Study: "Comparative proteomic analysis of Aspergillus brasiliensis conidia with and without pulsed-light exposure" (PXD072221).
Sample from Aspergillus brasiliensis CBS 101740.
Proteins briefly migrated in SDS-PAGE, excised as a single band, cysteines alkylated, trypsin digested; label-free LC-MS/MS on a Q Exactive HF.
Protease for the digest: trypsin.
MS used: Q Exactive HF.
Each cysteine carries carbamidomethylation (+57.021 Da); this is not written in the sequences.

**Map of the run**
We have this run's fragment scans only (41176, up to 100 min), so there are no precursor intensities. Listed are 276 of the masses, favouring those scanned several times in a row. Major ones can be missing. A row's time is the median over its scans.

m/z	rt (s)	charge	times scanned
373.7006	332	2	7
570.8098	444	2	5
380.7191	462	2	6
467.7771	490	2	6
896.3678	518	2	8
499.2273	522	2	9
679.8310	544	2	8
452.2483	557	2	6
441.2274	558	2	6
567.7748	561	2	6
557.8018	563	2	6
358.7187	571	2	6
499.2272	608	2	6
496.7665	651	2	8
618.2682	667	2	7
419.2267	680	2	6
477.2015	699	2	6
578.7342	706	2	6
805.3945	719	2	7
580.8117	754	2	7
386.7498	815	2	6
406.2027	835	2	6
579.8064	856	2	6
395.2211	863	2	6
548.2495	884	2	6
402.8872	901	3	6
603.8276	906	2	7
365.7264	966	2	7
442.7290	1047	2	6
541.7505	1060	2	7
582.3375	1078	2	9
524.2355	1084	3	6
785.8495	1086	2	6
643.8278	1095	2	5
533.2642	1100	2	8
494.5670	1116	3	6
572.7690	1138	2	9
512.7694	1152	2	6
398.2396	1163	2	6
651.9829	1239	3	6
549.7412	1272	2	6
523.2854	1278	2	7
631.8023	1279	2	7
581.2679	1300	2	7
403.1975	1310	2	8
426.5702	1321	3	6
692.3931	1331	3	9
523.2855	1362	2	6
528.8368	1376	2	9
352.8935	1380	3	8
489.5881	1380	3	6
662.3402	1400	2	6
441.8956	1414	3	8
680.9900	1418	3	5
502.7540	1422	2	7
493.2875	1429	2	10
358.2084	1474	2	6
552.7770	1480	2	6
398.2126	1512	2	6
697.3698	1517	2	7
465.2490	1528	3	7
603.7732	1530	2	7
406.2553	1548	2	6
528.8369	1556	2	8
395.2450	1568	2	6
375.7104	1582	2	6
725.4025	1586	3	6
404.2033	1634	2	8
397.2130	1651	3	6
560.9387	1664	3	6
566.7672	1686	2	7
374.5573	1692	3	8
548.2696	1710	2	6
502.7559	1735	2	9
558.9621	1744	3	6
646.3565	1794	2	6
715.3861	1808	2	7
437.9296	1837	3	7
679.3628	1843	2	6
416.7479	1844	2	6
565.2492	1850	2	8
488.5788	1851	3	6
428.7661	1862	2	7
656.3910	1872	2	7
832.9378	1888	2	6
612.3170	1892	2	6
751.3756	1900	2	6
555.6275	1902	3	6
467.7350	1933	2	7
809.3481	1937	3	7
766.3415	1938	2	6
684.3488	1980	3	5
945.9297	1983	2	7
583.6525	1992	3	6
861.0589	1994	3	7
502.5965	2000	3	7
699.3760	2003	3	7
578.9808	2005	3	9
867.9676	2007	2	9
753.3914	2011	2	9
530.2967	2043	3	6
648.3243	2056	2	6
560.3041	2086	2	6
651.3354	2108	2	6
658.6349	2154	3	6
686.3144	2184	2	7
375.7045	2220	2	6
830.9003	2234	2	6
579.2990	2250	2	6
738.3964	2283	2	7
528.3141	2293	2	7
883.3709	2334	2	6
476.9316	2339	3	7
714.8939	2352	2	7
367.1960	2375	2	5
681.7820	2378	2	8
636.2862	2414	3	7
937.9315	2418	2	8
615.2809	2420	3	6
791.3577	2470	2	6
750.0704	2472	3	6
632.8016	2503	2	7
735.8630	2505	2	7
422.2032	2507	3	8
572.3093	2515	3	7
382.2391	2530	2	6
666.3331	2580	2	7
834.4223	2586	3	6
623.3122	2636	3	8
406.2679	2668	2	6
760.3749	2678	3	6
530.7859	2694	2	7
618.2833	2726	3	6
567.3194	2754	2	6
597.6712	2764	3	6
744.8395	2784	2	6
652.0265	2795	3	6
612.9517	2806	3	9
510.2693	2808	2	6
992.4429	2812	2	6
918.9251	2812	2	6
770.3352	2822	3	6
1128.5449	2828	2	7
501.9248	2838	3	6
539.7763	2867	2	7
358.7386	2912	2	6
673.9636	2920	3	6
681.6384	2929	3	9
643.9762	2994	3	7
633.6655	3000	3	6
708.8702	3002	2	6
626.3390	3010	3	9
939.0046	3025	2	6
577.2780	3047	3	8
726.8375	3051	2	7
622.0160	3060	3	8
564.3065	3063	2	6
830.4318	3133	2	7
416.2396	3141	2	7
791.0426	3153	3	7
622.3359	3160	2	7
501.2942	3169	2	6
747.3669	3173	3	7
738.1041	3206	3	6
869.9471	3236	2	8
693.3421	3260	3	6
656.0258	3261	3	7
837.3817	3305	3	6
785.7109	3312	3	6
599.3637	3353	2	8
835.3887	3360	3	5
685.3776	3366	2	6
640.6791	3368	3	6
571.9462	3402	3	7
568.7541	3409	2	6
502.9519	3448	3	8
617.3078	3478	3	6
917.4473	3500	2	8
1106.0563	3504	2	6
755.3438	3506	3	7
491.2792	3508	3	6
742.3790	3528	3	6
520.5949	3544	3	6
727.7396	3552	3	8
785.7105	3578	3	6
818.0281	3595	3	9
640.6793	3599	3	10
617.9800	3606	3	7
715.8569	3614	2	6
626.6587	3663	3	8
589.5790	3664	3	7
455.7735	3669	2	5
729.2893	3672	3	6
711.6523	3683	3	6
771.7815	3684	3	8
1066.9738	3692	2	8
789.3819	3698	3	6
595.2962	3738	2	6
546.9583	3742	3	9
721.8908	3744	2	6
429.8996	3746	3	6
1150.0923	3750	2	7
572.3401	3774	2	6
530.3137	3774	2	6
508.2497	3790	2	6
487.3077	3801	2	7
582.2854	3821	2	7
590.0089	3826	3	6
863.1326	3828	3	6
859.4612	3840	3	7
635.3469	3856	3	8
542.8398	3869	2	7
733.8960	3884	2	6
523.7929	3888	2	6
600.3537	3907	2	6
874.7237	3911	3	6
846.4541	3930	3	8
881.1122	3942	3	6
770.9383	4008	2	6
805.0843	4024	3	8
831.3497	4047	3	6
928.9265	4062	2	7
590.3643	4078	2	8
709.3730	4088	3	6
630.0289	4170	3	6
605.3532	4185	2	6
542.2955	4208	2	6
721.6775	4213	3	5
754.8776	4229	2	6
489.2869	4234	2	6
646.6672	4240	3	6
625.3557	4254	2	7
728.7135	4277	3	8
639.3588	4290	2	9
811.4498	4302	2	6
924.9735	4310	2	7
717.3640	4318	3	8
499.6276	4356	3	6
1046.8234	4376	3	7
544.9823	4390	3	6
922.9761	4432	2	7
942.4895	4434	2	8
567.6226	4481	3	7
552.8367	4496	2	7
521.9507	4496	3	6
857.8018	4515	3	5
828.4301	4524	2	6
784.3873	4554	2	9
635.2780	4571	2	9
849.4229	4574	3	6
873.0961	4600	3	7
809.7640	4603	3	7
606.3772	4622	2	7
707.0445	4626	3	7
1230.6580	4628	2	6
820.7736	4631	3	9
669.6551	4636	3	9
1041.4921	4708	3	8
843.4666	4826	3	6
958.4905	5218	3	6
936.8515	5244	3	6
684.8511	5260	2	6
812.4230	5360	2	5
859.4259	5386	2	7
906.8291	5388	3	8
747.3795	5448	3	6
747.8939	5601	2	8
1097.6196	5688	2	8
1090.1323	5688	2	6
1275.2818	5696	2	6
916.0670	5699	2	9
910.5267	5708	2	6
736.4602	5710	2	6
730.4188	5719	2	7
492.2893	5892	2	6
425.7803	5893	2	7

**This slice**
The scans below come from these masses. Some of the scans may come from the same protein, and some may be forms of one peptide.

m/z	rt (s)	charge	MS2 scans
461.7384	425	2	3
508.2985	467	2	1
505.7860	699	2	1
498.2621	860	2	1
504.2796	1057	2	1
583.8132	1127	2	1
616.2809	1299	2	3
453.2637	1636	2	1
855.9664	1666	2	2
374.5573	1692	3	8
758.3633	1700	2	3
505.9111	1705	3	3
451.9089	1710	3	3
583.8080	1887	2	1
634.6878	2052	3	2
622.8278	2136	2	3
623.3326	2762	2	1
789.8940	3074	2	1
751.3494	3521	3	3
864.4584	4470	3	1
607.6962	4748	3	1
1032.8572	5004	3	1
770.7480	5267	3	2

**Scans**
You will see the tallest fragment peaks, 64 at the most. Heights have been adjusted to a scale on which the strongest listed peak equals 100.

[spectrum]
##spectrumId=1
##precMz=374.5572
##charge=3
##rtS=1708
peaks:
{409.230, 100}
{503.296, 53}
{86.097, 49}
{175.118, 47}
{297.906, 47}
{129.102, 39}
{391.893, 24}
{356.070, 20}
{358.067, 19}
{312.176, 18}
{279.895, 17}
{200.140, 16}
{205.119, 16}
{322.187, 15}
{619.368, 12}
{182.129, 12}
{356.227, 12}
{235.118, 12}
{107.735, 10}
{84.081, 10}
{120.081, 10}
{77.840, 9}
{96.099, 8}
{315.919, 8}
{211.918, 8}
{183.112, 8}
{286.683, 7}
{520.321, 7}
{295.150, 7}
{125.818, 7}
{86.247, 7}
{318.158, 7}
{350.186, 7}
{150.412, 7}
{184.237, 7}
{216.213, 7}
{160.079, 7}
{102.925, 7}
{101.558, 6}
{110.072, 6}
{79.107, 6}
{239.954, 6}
Peak assignments:
* 175.118 = y1 +R
* 312.176 = y2 +H
* 409.230 = y3 +P
* 205.119 = y3(2+)
* 619.368 = y5 +PL
* 356.227 = b3 +NLK
* 503.296 = b4 +F
* 295.150 = y2-NH3
* 200.140 = a2
* 235.118 = internal PH
* 84.081 = imm. K-NH3
* 86.097 = imm. L/I
* 110.072 = imm. H
* 120.081 = imm. F
Best hit: NLKFPLPHR
P(correct): 98%

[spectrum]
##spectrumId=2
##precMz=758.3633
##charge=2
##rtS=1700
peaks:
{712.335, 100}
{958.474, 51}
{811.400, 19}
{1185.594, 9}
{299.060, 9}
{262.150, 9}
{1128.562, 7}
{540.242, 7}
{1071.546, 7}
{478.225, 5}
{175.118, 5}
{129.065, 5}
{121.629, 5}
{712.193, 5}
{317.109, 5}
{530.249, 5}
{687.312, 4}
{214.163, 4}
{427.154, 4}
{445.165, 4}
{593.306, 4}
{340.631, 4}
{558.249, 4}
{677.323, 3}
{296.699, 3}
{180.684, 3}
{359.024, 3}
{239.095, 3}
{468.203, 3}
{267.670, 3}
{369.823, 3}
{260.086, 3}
Peak assignments:
* 175.118 = y1 +R
* 262.150 = y2 +S
* 478.225 = y4 +SE
* 712.335 = y6 +PH
* 811.400 = y7 +V
* 958.474 = y8 +F
* 1071.546 = y9 +I
* 1128.562 = y10 +G
* 1185.594 = y11 +G
* 593.306 = y11(2+)
* 129.065 = b2 +GA
* 445.165 = b6
* 558.249 = b7 +I
* 427.154 = b6-H2O
* 540.242 = b7-H2O
* 687.312 = b8-H2O
* 260.086 = internal SDG
* 317.109 = internal SDGG
Best hit: GASDGGIFVPHSESR
P(correct): 99%

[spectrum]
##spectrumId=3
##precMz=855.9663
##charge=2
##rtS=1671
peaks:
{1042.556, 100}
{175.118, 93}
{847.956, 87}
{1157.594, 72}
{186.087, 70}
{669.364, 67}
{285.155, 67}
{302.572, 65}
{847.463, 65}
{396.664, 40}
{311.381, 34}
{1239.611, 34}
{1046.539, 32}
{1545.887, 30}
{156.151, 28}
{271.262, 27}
Peak assignments:
* 175.118 = y1 +R
* 1042.556 = y9
* 1157.594 = y10 +D
* 186.087 = b2 +AN
* 285.155 = b3 +V
* 669.364 = b6 +IRD
* 1239.611 = b11
* 847.463 = prec-NH3(2+)
Best hit: ANVIRDGQQQEILAR
P(correct): 90%

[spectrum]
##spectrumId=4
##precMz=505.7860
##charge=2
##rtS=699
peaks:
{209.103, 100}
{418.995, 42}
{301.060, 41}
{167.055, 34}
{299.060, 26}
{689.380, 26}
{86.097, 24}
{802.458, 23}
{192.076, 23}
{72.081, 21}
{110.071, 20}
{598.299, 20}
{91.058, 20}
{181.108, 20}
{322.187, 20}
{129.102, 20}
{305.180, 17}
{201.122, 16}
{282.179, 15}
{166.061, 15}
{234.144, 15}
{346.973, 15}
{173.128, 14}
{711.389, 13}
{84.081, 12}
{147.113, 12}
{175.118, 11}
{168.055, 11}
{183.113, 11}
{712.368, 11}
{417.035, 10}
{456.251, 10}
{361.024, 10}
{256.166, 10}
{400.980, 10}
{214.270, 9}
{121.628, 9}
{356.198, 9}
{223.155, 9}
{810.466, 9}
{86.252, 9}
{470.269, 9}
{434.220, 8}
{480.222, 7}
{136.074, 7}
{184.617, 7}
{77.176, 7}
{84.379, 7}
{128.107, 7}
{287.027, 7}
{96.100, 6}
Peak assignments:
* 147.113 = y1 +K
* 234.144 = y2 +S
* 305.180 = y3 +A
* 434.220 = y4 +E
* 689.380 = y7 +AAI
* 802.458 = y8 +I
* 470.269 = y9(2+) +H
* 209.103 = b2 +AH
* 322.187 = b3 +I
* 129.102 = y1-H2O
* 181.108 = a2
* 256.166 = internal IAA
* 84.081 = imm. K-NH3
* 86.097 = imm. L/I
* 110.071 = imm. H
Best hit: AHIAAIEASK
P(correct): 99%

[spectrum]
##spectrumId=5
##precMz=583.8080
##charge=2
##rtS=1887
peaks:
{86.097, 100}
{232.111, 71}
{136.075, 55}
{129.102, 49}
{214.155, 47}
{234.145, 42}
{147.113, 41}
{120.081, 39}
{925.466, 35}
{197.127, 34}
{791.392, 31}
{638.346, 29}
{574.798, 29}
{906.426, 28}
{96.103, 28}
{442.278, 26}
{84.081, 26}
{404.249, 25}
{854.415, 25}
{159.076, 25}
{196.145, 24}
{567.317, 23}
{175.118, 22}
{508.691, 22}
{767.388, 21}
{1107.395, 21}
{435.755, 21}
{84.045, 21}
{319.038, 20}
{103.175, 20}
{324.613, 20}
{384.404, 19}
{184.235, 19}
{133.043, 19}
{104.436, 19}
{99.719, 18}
Peak assignments:
* 147.113 = y1 +K
* 234.145 = y2 +S
* 404.249 = y4 +GL
* 567.317 = y5 +Y
* 638.346 = y6 +A
* 767.388 = y7 +E
* 854.415 = y8 +S
* 925.466 = y9 +A
* 129.102 = y1-H2O
* 214.155 = a2
* 574.798 = prec-H2O(2+)
* 159.076 = internal AS
* 84.045 = imm. E-H2O
* 84.081 = imm. K-NH3
* 86.097 = imm. L/I
* 136.075 = imm. Y
Best hit: QLASEAYGLSK
P(correct): 99%

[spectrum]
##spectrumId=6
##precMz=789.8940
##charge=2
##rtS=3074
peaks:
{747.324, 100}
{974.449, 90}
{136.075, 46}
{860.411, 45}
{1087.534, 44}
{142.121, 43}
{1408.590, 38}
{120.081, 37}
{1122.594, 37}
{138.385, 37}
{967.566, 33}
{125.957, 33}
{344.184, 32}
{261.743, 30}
Peak assignments:
* 747.324 = y7
* 860.411 = y8 +L
* 974.449 = y9 +N
* 1087.534 = y10 +L
* 136.075 = imm. Y
Best hit: ITYNLNLSSPDDAR
P(correct): 90%

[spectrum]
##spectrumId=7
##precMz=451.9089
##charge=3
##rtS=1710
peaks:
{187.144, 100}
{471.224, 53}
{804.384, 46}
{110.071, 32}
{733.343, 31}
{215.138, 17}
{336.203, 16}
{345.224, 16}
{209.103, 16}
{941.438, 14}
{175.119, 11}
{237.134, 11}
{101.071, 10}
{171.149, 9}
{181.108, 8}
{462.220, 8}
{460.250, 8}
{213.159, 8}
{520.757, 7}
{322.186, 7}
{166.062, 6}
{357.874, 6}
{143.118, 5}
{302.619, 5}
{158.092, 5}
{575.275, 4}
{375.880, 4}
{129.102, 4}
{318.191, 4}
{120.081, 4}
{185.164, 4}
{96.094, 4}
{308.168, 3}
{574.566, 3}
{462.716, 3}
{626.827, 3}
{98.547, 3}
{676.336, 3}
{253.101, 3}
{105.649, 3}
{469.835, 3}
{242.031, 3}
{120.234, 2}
Peak assignments:
* 175.119 = y1 +R
* 345.224 = y3 +LG
* 460.250 = y4 +D
* 575.275 = y5 +D
* 733.343 = y7 +GT
* 804.384 = y8 +A
* 941.438 = y9 +H
* 471.224 = y9(2+)
* 520.757 = y10(2+) +V
* 626.827 = y12(2+) +LV
* 215.138 = b2 +TL
* 158.092 = y1-NH3
* 462.220 = y9-H2O(2+)
* 462.716 = y9-NH3(2+)
* 187.144 = a2
* 181.108 = internal HA-CO
* 185.164 = internal LV-CO
* 209.103 = internal HA
* 213.159 = internal LV
* 237.134 = internal VH
* 308.168 = internal VHA
* 336.203 = internal VVH
* 110.071 = imm. H
Best hit: TLVVHAGTDDLGR
P(correct): 99%

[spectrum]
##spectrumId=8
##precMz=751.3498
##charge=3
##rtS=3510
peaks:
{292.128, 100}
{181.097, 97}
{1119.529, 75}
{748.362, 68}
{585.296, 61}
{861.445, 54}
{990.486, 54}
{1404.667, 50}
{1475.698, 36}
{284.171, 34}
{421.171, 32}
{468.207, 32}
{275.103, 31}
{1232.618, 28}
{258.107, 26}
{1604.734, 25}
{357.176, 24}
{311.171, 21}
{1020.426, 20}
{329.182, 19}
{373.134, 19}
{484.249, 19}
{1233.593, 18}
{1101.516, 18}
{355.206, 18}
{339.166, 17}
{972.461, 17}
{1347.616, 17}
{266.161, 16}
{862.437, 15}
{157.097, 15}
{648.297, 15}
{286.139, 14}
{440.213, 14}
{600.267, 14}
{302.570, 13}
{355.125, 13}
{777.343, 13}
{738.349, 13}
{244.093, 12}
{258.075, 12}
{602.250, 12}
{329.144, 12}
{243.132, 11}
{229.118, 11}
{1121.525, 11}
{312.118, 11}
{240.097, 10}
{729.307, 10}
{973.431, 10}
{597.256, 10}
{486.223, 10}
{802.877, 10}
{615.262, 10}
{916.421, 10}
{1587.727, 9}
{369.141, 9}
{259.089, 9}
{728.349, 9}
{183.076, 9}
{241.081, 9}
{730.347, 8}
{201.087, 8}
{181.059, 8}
Peak assignments:
* 284.171 = y2 +HK
* 355.206 = y3 +A
* 484.249 = y4 +E
* 585.296 = y5 +T
* 748.362 = y6 +Y
* 861.445 = y7 +L
* 990.486 = y8 +E
* 1119.529 = y9 +E
* 1232.618 = y10 +I
* 1404.667 = y12 +GD
* 1475.698 = y13 +A
* 738.349 = y13(2+)
* 1604.734 = y14 +E
* 802.877 = y14(2+)
* 292.128 = b2 +YQ
* 421.171 = b3 +E
* 648.297 = b6 +AGV
* 777.343 = b7 +E
* 1020.426 = b10 +AGD
* 266.161 = y2-H2O
* 730.347 = y6-H2O
* 1101.516 = y9-H2O
* 1587.727 = y14-NH3
* 275.103 = b2-NH3
* 157.097 = internal GV
* 183.076 = internal EA-H2O
* 201.087 = internal EA
* 229.118 = internal VE
* 240.097 = internal QE-H2O
* 243.132 = internal IE
* 244.093 = internal AGD
* 258.107 = internal QE
* 286.139 = internal GVE
* 329.144 = internal QEA
* 357.176 = internal EAGV
* 373.134 = internal EAGD
Best hit: YQEAGVEAGDIEELYTEAHK
P(correct): 99%

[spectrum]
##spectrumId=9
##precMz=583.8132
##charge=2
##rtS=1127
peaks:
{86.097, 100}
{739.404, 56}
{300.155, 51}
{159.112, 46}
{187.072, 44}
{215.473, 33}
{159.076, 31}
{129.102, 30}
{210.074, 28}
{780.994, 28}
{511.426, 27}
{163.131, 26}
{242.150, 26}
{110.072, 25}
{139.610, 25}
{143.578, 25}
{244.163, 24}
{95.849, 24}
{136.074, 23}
Peak assignments:
* 244.163 = y2 +PK
* 739.404 = y7
* 187.072 = b2 +DA
* 300.155 = b3 +L
* 129.102 = y1-H2O
* 159.076 = a2
* 242.150 = internal LQ
* 86.097 = imm. L/I
* 110.072 = imm. H
Best hit: DALQITSGHPK
P(correct): 90%

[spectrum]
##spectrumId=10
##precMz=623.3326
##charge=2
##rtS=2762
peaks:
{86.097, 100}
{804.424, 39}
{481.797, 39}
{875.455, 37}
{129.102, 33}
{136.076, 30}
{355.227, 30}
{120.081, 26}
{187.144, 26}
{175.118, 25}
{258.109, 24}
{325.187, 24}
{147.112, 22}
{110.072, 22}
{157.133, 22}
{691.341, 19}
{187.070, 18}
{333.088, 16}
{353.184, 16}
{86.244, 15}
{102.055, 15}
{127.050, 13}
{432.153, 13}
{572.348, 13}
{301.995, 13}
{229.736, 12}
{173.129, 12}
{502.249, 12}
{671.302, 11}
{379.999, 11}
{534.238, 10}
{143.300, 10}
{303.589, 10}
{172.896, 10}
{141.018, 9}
Peak assignments:
* 147.112 = y1 +K
* 691.341 = y6
* 804.424 = y7 +L
* 875.455 = y8 +A
* 187.070 = b2 +EG
* 258.109 = b3 +A
* 129.102 = y1-H2O
* 102.055 = a1
* 432.153 = internal CAEA
* 86.097 = imm. L/I
Best hit: EGAIALCAEAIK
P(correct): 90%

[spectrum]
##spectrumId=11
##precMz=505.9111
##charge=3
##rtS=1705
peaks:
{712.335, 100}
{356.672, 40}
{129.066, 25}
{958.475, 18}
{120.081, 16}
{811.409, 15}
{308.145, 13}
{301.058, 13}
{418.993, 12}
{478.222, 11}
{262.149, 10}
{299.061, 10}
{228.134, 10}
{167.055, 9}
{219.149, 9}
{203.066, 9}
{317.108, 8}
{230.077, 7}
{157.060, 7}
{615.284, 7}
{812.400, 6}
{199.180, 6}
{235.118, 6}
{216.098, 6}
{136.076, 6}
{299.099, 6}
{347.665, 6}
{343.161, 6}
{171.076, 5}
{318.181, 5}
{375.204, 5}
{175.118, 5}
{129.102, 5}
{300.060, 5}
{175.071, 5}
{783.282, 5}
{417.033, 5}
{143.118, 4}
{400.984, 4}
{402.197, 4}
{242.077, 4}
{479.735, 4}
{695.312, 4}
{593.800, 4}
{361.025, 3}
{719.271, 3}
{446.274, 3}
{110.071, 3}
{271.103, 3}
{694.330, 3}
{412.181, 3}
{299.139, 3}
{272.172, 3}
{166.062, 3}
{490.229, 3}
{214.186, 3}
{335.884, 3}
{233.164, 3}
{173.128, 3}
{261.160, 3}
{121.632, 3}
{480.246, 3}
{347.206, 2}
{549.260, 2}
Same neutral mass as scan 2, in a different charge state and at about the same time. Shared peaks include scan 2's b2, y1, y2, y4, y6, y7 and y8.
Peak assignments:
* 175.118 = y1 +R
* 262.149 = y2 +S
* 478.222 = y4 +SE
* 615.284 = y5 +H
* 308.145 = y5(2+)
* 712.335 = y6 +P
* 356.672 = y6(2+)
* 811.409 = y7 +V
* 958.475 = y8 +F
* 479.735 = y8(2+)
* 694.330 = y13(2+)
* 129.066 = b2 +GA
* 216.098 = b3 +S
* 299.139 = y5-H2O(2+)
* 695.312 = y6-NH3
* 347.665 = y6-H2O(2+)
* 175.071 = internal SD-CO
* 203.066 = internal SD
* 228.134 = internal GGI
* 230.077 = internal DGG
* 233.164 = internal IF-CO
* 235.118 = internal PH
* 261.160 = internal IF
* 317.108 = internal SDGG
* 318.181 = internal GIF
* 343.161 = internal DGGI
* 375.204 = internal GGIF
* 110.071 = imm. H
* 120.081 = imm. F
Best hit: GASDGGIFVPHSESR
P(correct): 99%

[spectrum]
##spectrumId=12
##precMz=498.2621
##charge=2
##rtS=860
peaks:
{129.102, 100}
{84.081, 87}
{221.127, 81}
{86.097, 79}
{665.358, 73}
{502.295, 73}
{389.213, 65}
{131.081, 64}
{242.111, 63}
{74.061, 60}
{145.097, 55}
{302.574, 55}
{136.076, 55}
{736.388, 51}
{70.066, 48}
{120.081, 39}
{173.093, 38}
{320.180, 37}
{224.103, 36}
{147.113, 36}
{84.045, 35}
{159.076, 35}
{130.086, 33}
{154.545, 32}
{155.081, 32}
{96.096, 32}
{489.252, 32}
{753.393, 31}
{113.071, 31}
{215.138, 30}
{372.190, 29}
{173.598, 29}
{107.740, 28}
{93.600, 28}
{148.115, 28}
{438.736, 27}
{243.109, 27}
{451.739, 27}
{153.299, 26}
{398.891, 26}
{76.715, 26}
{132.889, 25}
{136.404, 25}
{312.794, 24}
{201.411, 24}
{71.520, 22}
Peak assignments:
* 147.113 = y1 +K
* 389.213 = y3 +NQ
* 502.295 = y4 +L
* 665.358 = y5 +Y
* 736.388 = y6 +A
* 159.076 = b2 +GT
* 129.102 = y1-H2O
* 130.086 = y1-NH3
* 372.190 = y3-NH3
* 242.111 = b3-H2O
* 131.081 = a2
* 489.252 = prec-H2O(2+)
* 74.061 = imm. T
* 84.045 = imm. Q-NH3
* 84.081 = imm. K-NH3
* 86.097 = imm. L/I
* 136.076 = imm. Y
Best hit: GTTAYLNQK
P(correct): 99%

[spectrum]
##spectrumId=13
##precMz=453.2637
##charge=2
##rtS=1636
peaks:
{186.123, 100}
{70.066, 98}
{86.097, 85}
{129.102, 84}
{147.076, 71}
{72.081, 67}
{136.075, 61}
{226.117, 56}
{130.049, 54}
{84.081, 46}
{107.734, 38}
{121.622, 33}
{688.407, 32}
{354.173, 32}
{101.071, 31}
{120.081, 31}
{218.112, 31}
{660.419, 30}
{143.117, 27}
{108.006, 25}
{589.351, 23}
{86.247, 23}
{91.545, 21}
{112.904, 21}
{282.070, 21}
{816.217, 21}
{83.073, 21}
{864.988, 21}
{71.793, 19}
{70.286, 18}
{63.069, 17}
Peak assignments:
* 147.076 = y1 +Q
* 218.112 = y2 +A
* 589.351 = b5
* 688.407 = b6 +V
* 130.049 = y1-NH3
* 660.419 = a6
* 72.081 = imm. V
* 86.097 = imm. L/I
* 101.071 = imm. Q
* 136.075 = imm. Y
Best hit: YRGVLVAQ
P(correct): 90%

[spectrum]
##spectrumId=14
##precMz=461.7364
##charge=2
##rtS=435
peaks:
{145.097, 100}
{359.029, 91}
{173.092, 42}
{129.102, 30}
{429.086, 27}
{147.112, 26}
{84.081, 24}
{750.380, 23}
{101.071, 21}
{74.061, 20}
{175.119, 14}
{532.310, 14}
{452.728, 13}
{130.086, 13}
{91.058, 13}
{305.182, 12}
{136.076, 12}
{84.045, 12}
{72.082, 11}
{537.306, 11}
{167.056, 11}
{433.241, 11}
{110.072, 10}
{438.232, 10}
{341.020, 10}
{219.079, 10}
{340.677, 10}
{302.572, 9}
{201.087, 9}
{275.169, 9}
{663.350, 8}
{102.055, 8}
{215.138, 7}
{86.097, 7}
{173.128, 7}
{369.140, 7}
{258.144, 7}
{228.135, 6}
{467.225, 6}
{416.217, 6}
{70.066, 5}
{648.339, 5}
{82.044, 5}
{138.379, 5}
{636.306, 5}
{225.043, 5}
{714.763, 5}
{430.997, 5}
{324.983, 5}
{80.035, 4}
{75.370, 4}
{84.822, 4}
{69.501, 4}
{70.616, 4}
Peak assignments:
* 147.112 = y1 +K
* 305.182 = y3 +SA
* 433.241 = y4 +Q
* 532.310 = y5 +V
* 663.350 = y6 +M
* 750.380 = y7 +S
* 173.092 = b2 +TA
* 129.102 = y1-H2O
* 130.086 = y1-NH3
* 416.217 = y4-NH3
* 258.144 = y5-NH3(2+)
* 74.061 = a1
* 145.097 = a2
* 452.728 = prec-H2O(2+)
* 219.079 = internal SM
* 228.135 = internal VQ
* 72.082 = imm. V
* 84.045 = imm. Q-NH3
* 84.081 = imm. K-NH3
* 101.071 = imm. Q
Best hit: TASMVQSAK
P(correct): 99%

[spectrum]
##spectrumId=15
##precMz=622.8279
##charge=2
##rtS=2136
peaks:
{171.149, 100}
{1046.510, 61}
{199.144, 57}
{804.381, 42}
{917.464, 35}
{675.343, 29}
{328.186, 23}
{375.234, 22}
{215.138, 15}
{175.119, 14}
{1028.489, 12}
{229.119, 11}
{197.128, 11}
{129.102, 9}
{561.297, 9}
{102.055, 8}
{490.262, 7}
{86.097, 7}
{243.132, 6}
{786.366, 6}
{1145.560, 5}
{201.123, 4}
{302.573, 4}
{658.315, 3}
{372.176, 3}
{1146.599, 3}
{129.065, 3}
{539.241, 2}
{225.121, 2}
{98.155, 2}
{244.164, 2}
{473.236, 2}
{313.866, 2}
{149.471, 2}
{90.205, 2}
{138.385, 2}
Peak assignments:
* 175.119 = y1 +R
* 375.234 = y3 +SI
* 490.262 = y4 +D
* 561.297 = y5 +A
* 675.343 = y6 +N
* 804.381 = y7 +E
* 917.464 = y8 +I
* 1046.510 = y9 +E
* 1145.560 = y10 +V
* 199.144 = b2 +VV
* 328.186 = b3 +E
* 473.236 = y4-NH3
* 658.315 = y6-NH3
* 786.366 = y7-H2O
* 1028.489 = y9-H2O
* 171.149 = a2
* 201.123 = internal SI
* 215.138 = internal EI-CO
* 225.121 = internal EI-H2O
* 229.119 = internal VE
* 243.132 = internal EI
* 372.176 = internal EIE
* 86.097 = imm. L/I
* 102.055 = imm. E
Best hit: VVEIENADSIR
P(correct): 99%

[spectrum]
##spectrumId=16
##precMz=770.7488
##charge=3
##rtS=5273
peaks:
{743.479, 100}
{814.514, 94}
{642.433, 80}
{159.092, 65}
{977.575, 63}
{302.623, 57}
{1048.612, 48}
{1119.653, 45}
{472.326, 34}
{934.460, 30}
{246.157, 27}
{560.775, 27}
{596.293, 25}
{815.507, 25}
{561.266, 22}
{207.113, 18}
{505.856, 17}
Peak assignments:
* 246.157 = y2 +AR
* 472.326 = y4 +LL
* 642.433 = y6 +GL
* 743.479 = y7 +T
* 814.514 = y8 +A
* 977.575 = y9 +Y
* 1048.612 = y10 +A
* 1119.653 = y11 +A
* 934.460 = b9
* 159.092 = imm. W
Best hit: YGITNGLTNWAAAYATGLLLAR
P(correct): 90%

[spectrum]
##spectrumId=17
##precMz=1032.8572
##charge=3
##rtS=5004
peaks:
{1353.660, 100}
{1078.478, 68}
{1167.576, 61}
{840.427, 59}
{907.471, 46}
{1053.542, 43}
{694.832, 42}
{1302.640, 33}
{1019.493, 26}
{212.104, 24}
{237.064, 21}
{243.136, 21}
Peak assignments:
* 840.427 = y6
* 1053.542 = y8 +NV
* 1167.576 = y9 +N
* 1353.660 = y10 +W
* 1078.478 = b10
* 694.832 = b13(2+) +PNV
Best hit: NAAHLVNQDDPNVLEIWNNVFIQYNR
P(correct): 60%

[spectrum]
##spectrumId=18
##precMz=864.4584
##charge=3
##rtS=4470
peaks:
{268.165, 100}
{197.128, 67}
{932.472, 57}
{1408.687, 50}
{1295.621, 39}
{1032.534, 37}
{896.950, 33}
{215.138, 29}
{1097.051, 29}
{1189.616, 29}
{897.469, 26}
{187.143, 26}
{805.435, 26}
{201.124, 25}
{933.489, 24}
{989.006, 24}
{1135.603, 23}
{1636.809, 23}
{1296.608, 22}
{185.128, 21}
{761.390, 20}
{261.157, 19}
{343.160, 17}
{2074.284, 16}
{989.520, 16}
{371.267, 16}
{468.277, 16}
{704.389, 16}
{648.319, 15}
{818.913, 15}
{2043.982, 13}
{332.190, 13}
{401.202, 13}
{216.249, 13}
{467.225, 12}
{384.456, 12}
Peak assignments:
* 261.157 = y2 +NK
* 332.190 = y3 +A
* 704.389 = y7
* 805.435 = y8 +T
* 1135.603 = y11 +SDK
* 1295.621 = y12 +C
* 648.319 = y12(2+)
* 1408.687 = y13 +L
* 761.390 = y14(2+) +I
* 1636.809 = y15 +D
* 818.913 = y15(2+)
* 896.950 = y17(2+) +GV
* 932.472 = y18(2+) +A
* 989.006 = y19(2+) +L
* 1032.534 = y20(2+) +S
* 1097.051 = y21(2+) +E
* 215.138 = b2 +LT
* 197.128 = b2-H2O
* 268.165 = b3-H2O
* 187.143 = a2
* 185.128 = internal AI
* 201.124 = internal SL
* 343.160 = internal AGVD
* 401.202 = internal AIES
Best hit: LTAIESLAGVDILCSDKTGTLTANK
P(correct): 99%

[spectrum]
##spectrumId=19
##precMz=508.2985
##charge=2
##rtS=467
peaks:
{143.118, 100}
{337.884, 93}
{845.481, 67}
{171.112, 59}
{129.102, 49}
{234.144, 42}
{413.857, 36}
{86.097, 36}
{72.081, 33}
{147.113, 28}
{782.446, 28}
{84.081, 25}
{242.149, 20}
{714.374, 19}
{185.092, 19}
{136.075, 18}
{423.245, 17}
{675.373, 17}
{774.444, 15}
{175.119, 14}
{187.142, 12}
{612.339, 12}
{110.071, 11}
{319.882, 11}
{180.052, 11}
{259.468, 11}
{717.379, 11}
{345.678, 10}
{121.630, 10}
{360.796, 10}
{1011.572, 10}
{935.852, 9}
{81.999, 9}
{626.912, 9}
Peak assignments:
* 147.113 = y1 +K
* 234.144 = y2 +S
* 675.373 = y6
* 774.444 = y7 +V
* 845.481 = y8 +A
* 423.245 = y8(2+)
* 171.112 = b2 +AV
* 242.149 = b3 +A
* 782.446 = b8
* 129.102 = y1-H2O
* 143.118 = a2
* 72.081 = imm. V
* 84.081 = imm. K-NH3
* 86.097 = imm. L/I
Best hit: AVAVIRGDSK
P(correct): 99%

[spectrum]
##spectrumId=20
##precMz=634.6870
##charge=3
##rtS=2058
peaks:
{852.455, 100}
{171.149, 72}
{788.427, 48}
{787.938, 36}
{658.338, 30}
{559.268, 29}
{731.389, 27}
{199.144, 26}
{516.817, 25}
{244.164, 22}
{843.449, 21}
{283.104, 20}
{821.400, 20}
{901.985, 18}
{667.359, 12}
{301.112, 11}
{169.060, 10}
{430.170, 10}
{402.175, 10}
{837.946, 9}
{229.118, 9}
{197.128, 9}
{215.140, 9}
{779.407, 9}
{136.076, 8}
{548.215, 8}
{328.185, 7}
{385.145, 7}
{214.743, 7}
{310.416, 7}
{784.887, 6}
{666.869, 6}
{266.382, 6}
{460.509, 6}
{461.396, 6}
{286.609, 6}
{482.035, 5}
Peak assignments:
* 516.817 = y8(2+)
* 666.869 = y11(2+) +NAD
* 731.389 = y12(2+) +E
* 787.938 = y13(2+) +I
* 852.455 = y14(2+) +E
* 901.985 = y15(2+) +V
* 199.144 = b2 +VV
* 328.185 = b3 +E
* 843.449 = y14-H2O(2+)
* 171.149 = a2
* 229.118 = internal VE
* 136.076 = imm. Y
Best hit: VVEIENADSIRRPYIK
P(correct): 90%
Apparently also in the isolation window: EGNFYVADEPK/2 at m/z 634.79, with y2 244.164, b3 301.112, y5 559.268, y6 658.338, y7 821.400

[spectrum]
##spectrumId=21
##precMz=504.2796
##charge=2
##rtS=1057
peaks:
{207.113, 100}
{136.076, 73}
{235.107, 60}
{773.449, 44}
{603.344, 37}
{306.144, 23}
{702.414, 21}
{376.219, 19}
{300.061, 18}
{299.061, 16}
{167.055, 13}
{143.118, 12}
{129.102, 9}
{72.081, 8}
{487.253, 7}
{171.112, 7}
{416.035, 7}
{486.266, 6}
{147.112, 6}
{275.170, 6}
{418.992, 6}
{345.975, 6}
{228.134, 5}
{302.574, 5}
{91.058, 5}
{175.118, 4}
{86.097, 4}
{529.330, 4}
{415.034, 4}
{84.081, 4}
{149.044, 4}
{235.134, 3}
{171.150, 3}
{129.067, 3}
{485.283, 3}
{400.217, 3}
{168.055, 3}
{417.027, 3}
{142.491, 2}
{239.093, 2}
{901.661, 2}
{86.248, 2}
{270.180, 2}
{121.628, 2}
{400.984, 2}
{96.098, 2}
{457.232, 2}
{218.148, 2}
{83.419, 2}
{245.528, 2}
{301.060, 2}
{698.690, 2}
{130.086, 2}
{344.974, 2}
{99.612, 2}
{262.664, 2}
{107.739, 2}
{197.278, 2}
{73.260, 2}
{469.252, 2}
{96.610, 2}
Peak assignments:
* 147.112 = y1 +K
* 218.148 = y2 +A
* 275.170 = y3 +G
* 376.219 = y4 +T
* 603.344 = y6 +VQ
* 702.414 = y7 +V
* 773.449 = y8 +A
* 235.107 = b2 +AY
* 306.144 = b3 +A
* 129.102 = y1-H2O
* 130.086 = y1-NH3
* 487.253 = y5-NH3
* 486.266 = b5-H2O
* 207.113 = a2
* 129.067 = internal GA
* 143.118 = internal AV-CO
* 171.112 = internal AV
* 228.134 = internal VQ
* 270.180 = internal AVV
* 72.081 = imm. V
* 84.081 = imm. K-NH3
* 136.076 = imm. Y
Best hit: AYAVVQTGAK
P(correct): 99%

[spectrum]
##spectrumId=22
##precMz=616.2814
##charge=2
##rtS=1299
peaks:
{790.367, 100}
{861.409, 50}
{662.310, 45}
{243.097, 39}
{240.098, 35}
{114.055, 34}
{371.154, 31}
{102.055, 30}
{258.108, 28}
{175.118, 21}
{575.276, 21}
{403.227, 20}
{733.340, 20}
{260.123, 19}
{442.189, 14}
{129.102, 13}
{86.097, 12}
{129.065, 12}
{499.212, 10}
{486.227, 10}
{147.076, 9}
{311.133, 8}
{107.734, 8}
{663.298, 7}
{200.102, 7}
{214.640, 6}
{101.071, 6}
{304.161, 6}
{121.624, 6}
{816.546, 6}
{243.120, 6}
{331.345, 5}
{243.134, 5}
Peak assignments:
* 175.118 = y1 +R
* 304.161 = y2 +E
* 403.227 = y3 +V
* 575.276 = y5 +GD
* 662.310 = y6 +S
* 733.340 = y7 +A
* 790.367 = y8 +G
* 861.409 = y9 +A
* 114.055 = b1 +[Acetyl]-A
* 243.097 = b2 +E
* 371.154 = b3 +Q
* 442.189 = b4 +A
* 499.212 = b5 +G
* 486.227 = y10-H2O(2+)
* 129.065 = internal AG
* 200.102 = internal QA
* 240.098 = internal EQ-H2O
* 258.108 = internal EQ
* 101.071 = imm. Q
* 102.055 = imm. E
Best hit: [Acetyl]-AEQAGASGDVER
P(correct): 99%

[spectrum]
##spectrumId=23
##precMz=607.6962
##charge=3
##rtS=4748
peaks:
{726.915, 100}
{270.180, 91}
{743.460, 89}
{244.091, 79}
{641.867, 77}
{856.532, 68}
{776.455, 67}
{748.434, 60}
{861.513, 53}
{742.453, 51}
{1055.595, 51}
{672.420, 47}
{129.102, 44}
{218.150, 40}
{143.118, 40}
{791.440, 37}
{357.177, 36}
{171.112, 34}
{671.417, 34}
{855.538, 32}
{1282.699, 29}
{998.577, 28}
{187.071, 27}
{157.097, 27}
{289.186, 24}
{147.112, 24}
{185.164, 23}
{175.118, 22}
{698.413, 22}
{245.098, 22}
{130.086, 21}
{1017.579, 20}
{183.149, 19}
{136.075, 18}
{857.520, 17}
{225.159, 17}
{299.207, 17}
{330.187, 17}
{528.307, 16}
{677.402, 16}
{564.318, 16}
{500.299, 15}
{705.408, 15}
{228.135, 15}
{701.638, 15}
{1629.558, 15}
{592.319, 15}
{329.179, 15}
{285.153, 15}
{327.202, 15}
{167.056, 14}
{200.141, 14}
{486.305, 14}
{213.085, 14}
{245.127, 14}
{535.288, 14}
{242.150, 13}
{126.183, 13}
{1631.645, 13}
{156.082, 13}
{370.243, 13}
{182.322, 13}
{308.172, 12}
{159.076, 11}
Peak assignments:
* 147.112 = y1 +K
* 218.150 = y2 +A
* 289.186 = y3 +A
* 564.318 = y5 +QF
* 677.402 = y6 +I
* 748.434 = y7 +A
* 861.513 = y8 +L
* 998.577 = y9 +H
* 1055.595 = y10 +G
* 528.307 = y10(2+)
* 641.867 = y13(2+) +GGL
* 698.413 = y14(2+) +I
* 726.915 = y15(2+) +G
* 776.455 = y16(2+) +V
* 157.097 = b2 +VG
* 270.180 = b3 +I
* 130.086 = y1-NH3
* 200.141 = y2-H2O
* 129.102 = a2
* 143.118 = internal GI-CO
* 171.112 = internal GI
* 228.135 = internal GIG
* 242.150 = internal IQ
* 285.153 = internal GIGG
* 308.172 = internal LGH
* 327.202 = internal GIVG
Best hit: VGIVGIGGLGHLAIQFAAK
P(correct): 99%
Apparently also in the isolation window: DAGLIAGLNVLR/2 at m/z 606.36, with y1 175.118, b2 187.071, b3 244.091, b4 357.177, y6 671.417, y7 742.453, y8 855.538

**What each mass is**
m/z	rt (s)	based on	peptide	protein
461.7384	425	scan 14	TASMVQSAK	Plasma membrane ATPase (A0A1L9UCL1)
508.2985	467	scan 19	AVAVIRGDSK	Superoxide dismutase [Cu-Zn] (A0A1L9UL68)
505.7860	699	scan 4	AHIAAIEASK	Probable Xaa-Pro aminopeptidase PEPP (A0A1L9U7G4)
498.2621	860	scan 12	GTTAYLNQK	proteasome endopeptidase complex (A0A1L9V1S1)
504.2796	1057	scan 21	AYAVVQTGAK	Plasma membrane ATPase (A0A1L9UCL1)
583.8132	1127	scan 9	DALQITSGHPK	CENP-V/GFA domain-containing protein (A0A1L9UY48)
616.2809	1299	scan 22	[Acetyl]-AEQAGASGDVER	Plasma membrane ATPase (A0A1L9UCL1)
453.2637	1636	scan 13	YRGVLVAQ	Enoyl reductase (ER) domain-containing protein (A0A1L9UDW2)
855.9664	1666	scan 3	ANVIRDGQQQEILAR	Plasma membrane ATPase (A0A1L9UCL1)
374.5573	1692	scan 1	NLKFPLPHR	60S ribosomal protein L20 (A0A1L9UTL2)
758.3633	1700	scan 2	GASDGGIFVPHSESR	Large ribosomal subunit protein uL18 C-terminal eukaryotes domain-containing protein (A0A1L9UQ42)
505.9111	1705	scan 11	GASDGGIFVPHSESR	Large ribosomal subunit protein uL18 C-terminal eukaryotes domain-containing protein (A0A1L9UQ42)
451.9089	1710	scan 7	TLVVHAGTDDLGR	Superoxide dismutase [Cu-Zn] (A0A1L9UL68)
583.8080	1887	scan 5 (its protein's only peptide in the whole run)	QLASEAYGLSK	Glucose-methanol-choline oxidoreductase N-terminal domain-containing protein (A0A1L9V1V1) (rests on one peptide)
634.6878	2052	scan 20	VVEIENADSIRRPYIK	60S ribosomal protein L20 (A0A1L9UTL2)
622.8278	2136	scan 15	VVEIENADSIR	60S ribosomal protein L20 (A0A1L9UTL2)
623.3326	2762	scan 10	EGAIALCAEAIK	proteasome endopeptidase complex (A0A1L9V1S1)
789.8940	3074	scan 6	ITYNLNLSSPDDAR	CENP-V/GFA domain-containing protein (A0A1L9UY48)
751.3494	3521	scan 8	YQEAGVEAGDIEELYTEAHK	Large ribosomal subunit protein uL18 C-terminal eukaryotes domain-containing protein (A0A1L9UQ42)
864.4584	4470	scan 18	LTAIESLAGVDILCSDKTGTLTANK	Plasma membrane ATPase (A0A1L9UCL1)
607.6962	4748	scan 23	VGIVGIGGLGHLAIQFAAK	Enoyl reductase (ER) domain-containing protein (A0A1L9UDW2)
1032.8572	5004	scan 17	NAAHLVNQDDPNVLEIWNNVFIQYNR (uncertain)	ALA1, if the peptide is right
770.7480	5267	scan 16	YGITNGLTNWAAAYATGLLLAR	Large ribosomal subunit protein uL18 C-terminal eukaryotes domain-containing protein (A0A1L9UQ42)

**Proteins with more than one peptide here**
- Scans 1, 15 and 20: 3 peptides of 60S ribosomal protein L20 (ASPBRDRAFT_40340, A0A1L9UTL2). These scans cover residues 132-147 and 153-161 of its 179 residues.
- Scans 2, 8, 11 and 16: 3 peptides of Large ribosomal subunit protein uL18 C-terminal eukaryotes domain-containing protein (ASPBRDRAFT_205847, A0A1L9UQ42). These scans cover residues 90-111, 172-186 and 233-252 of its 304 residues.
- Scans 3, 14, 18, 21 and 22: 5 peptides of Plasma membrane ATPase (ASPBRDRAFT_131155, A0A1L9UCL1). These scans cover residues 2-13, 202-216, 330-339, 346-354 and 441-465 of its 1016 residues.
- Scans 6 and 9: 2 peptides of CENP-V/GFA domain-containing protein (ASPBRDRAFT_116208, A0A1L9UY48). These scans cover residues 13-26 and 52-62 of its 140 residues.
- Scans 7 and 19: 2 peptides of Superoxide dismutase [Cu-Zn] (ASPBRDRAFT_54311, A0A1L9UL68). These scans cover residues 4-13 and 117-129 of its 154 residues.
- Scans 10 and 12: 2 peptides of proteasome endopeptidase complex (ASPBRDRAFT_191115, A0A1L9V1S1). These scans cover residues 178-189 and 237-245 of its 272 residues.
- Scans 13 and 23: 2 peptides of Enoyl reductase (ER) domain-containing protein (ASPBRDRAFT_130124, A0A1L9UDW2). These scans cover residues 165-183 and 325-332 of its 332 residues.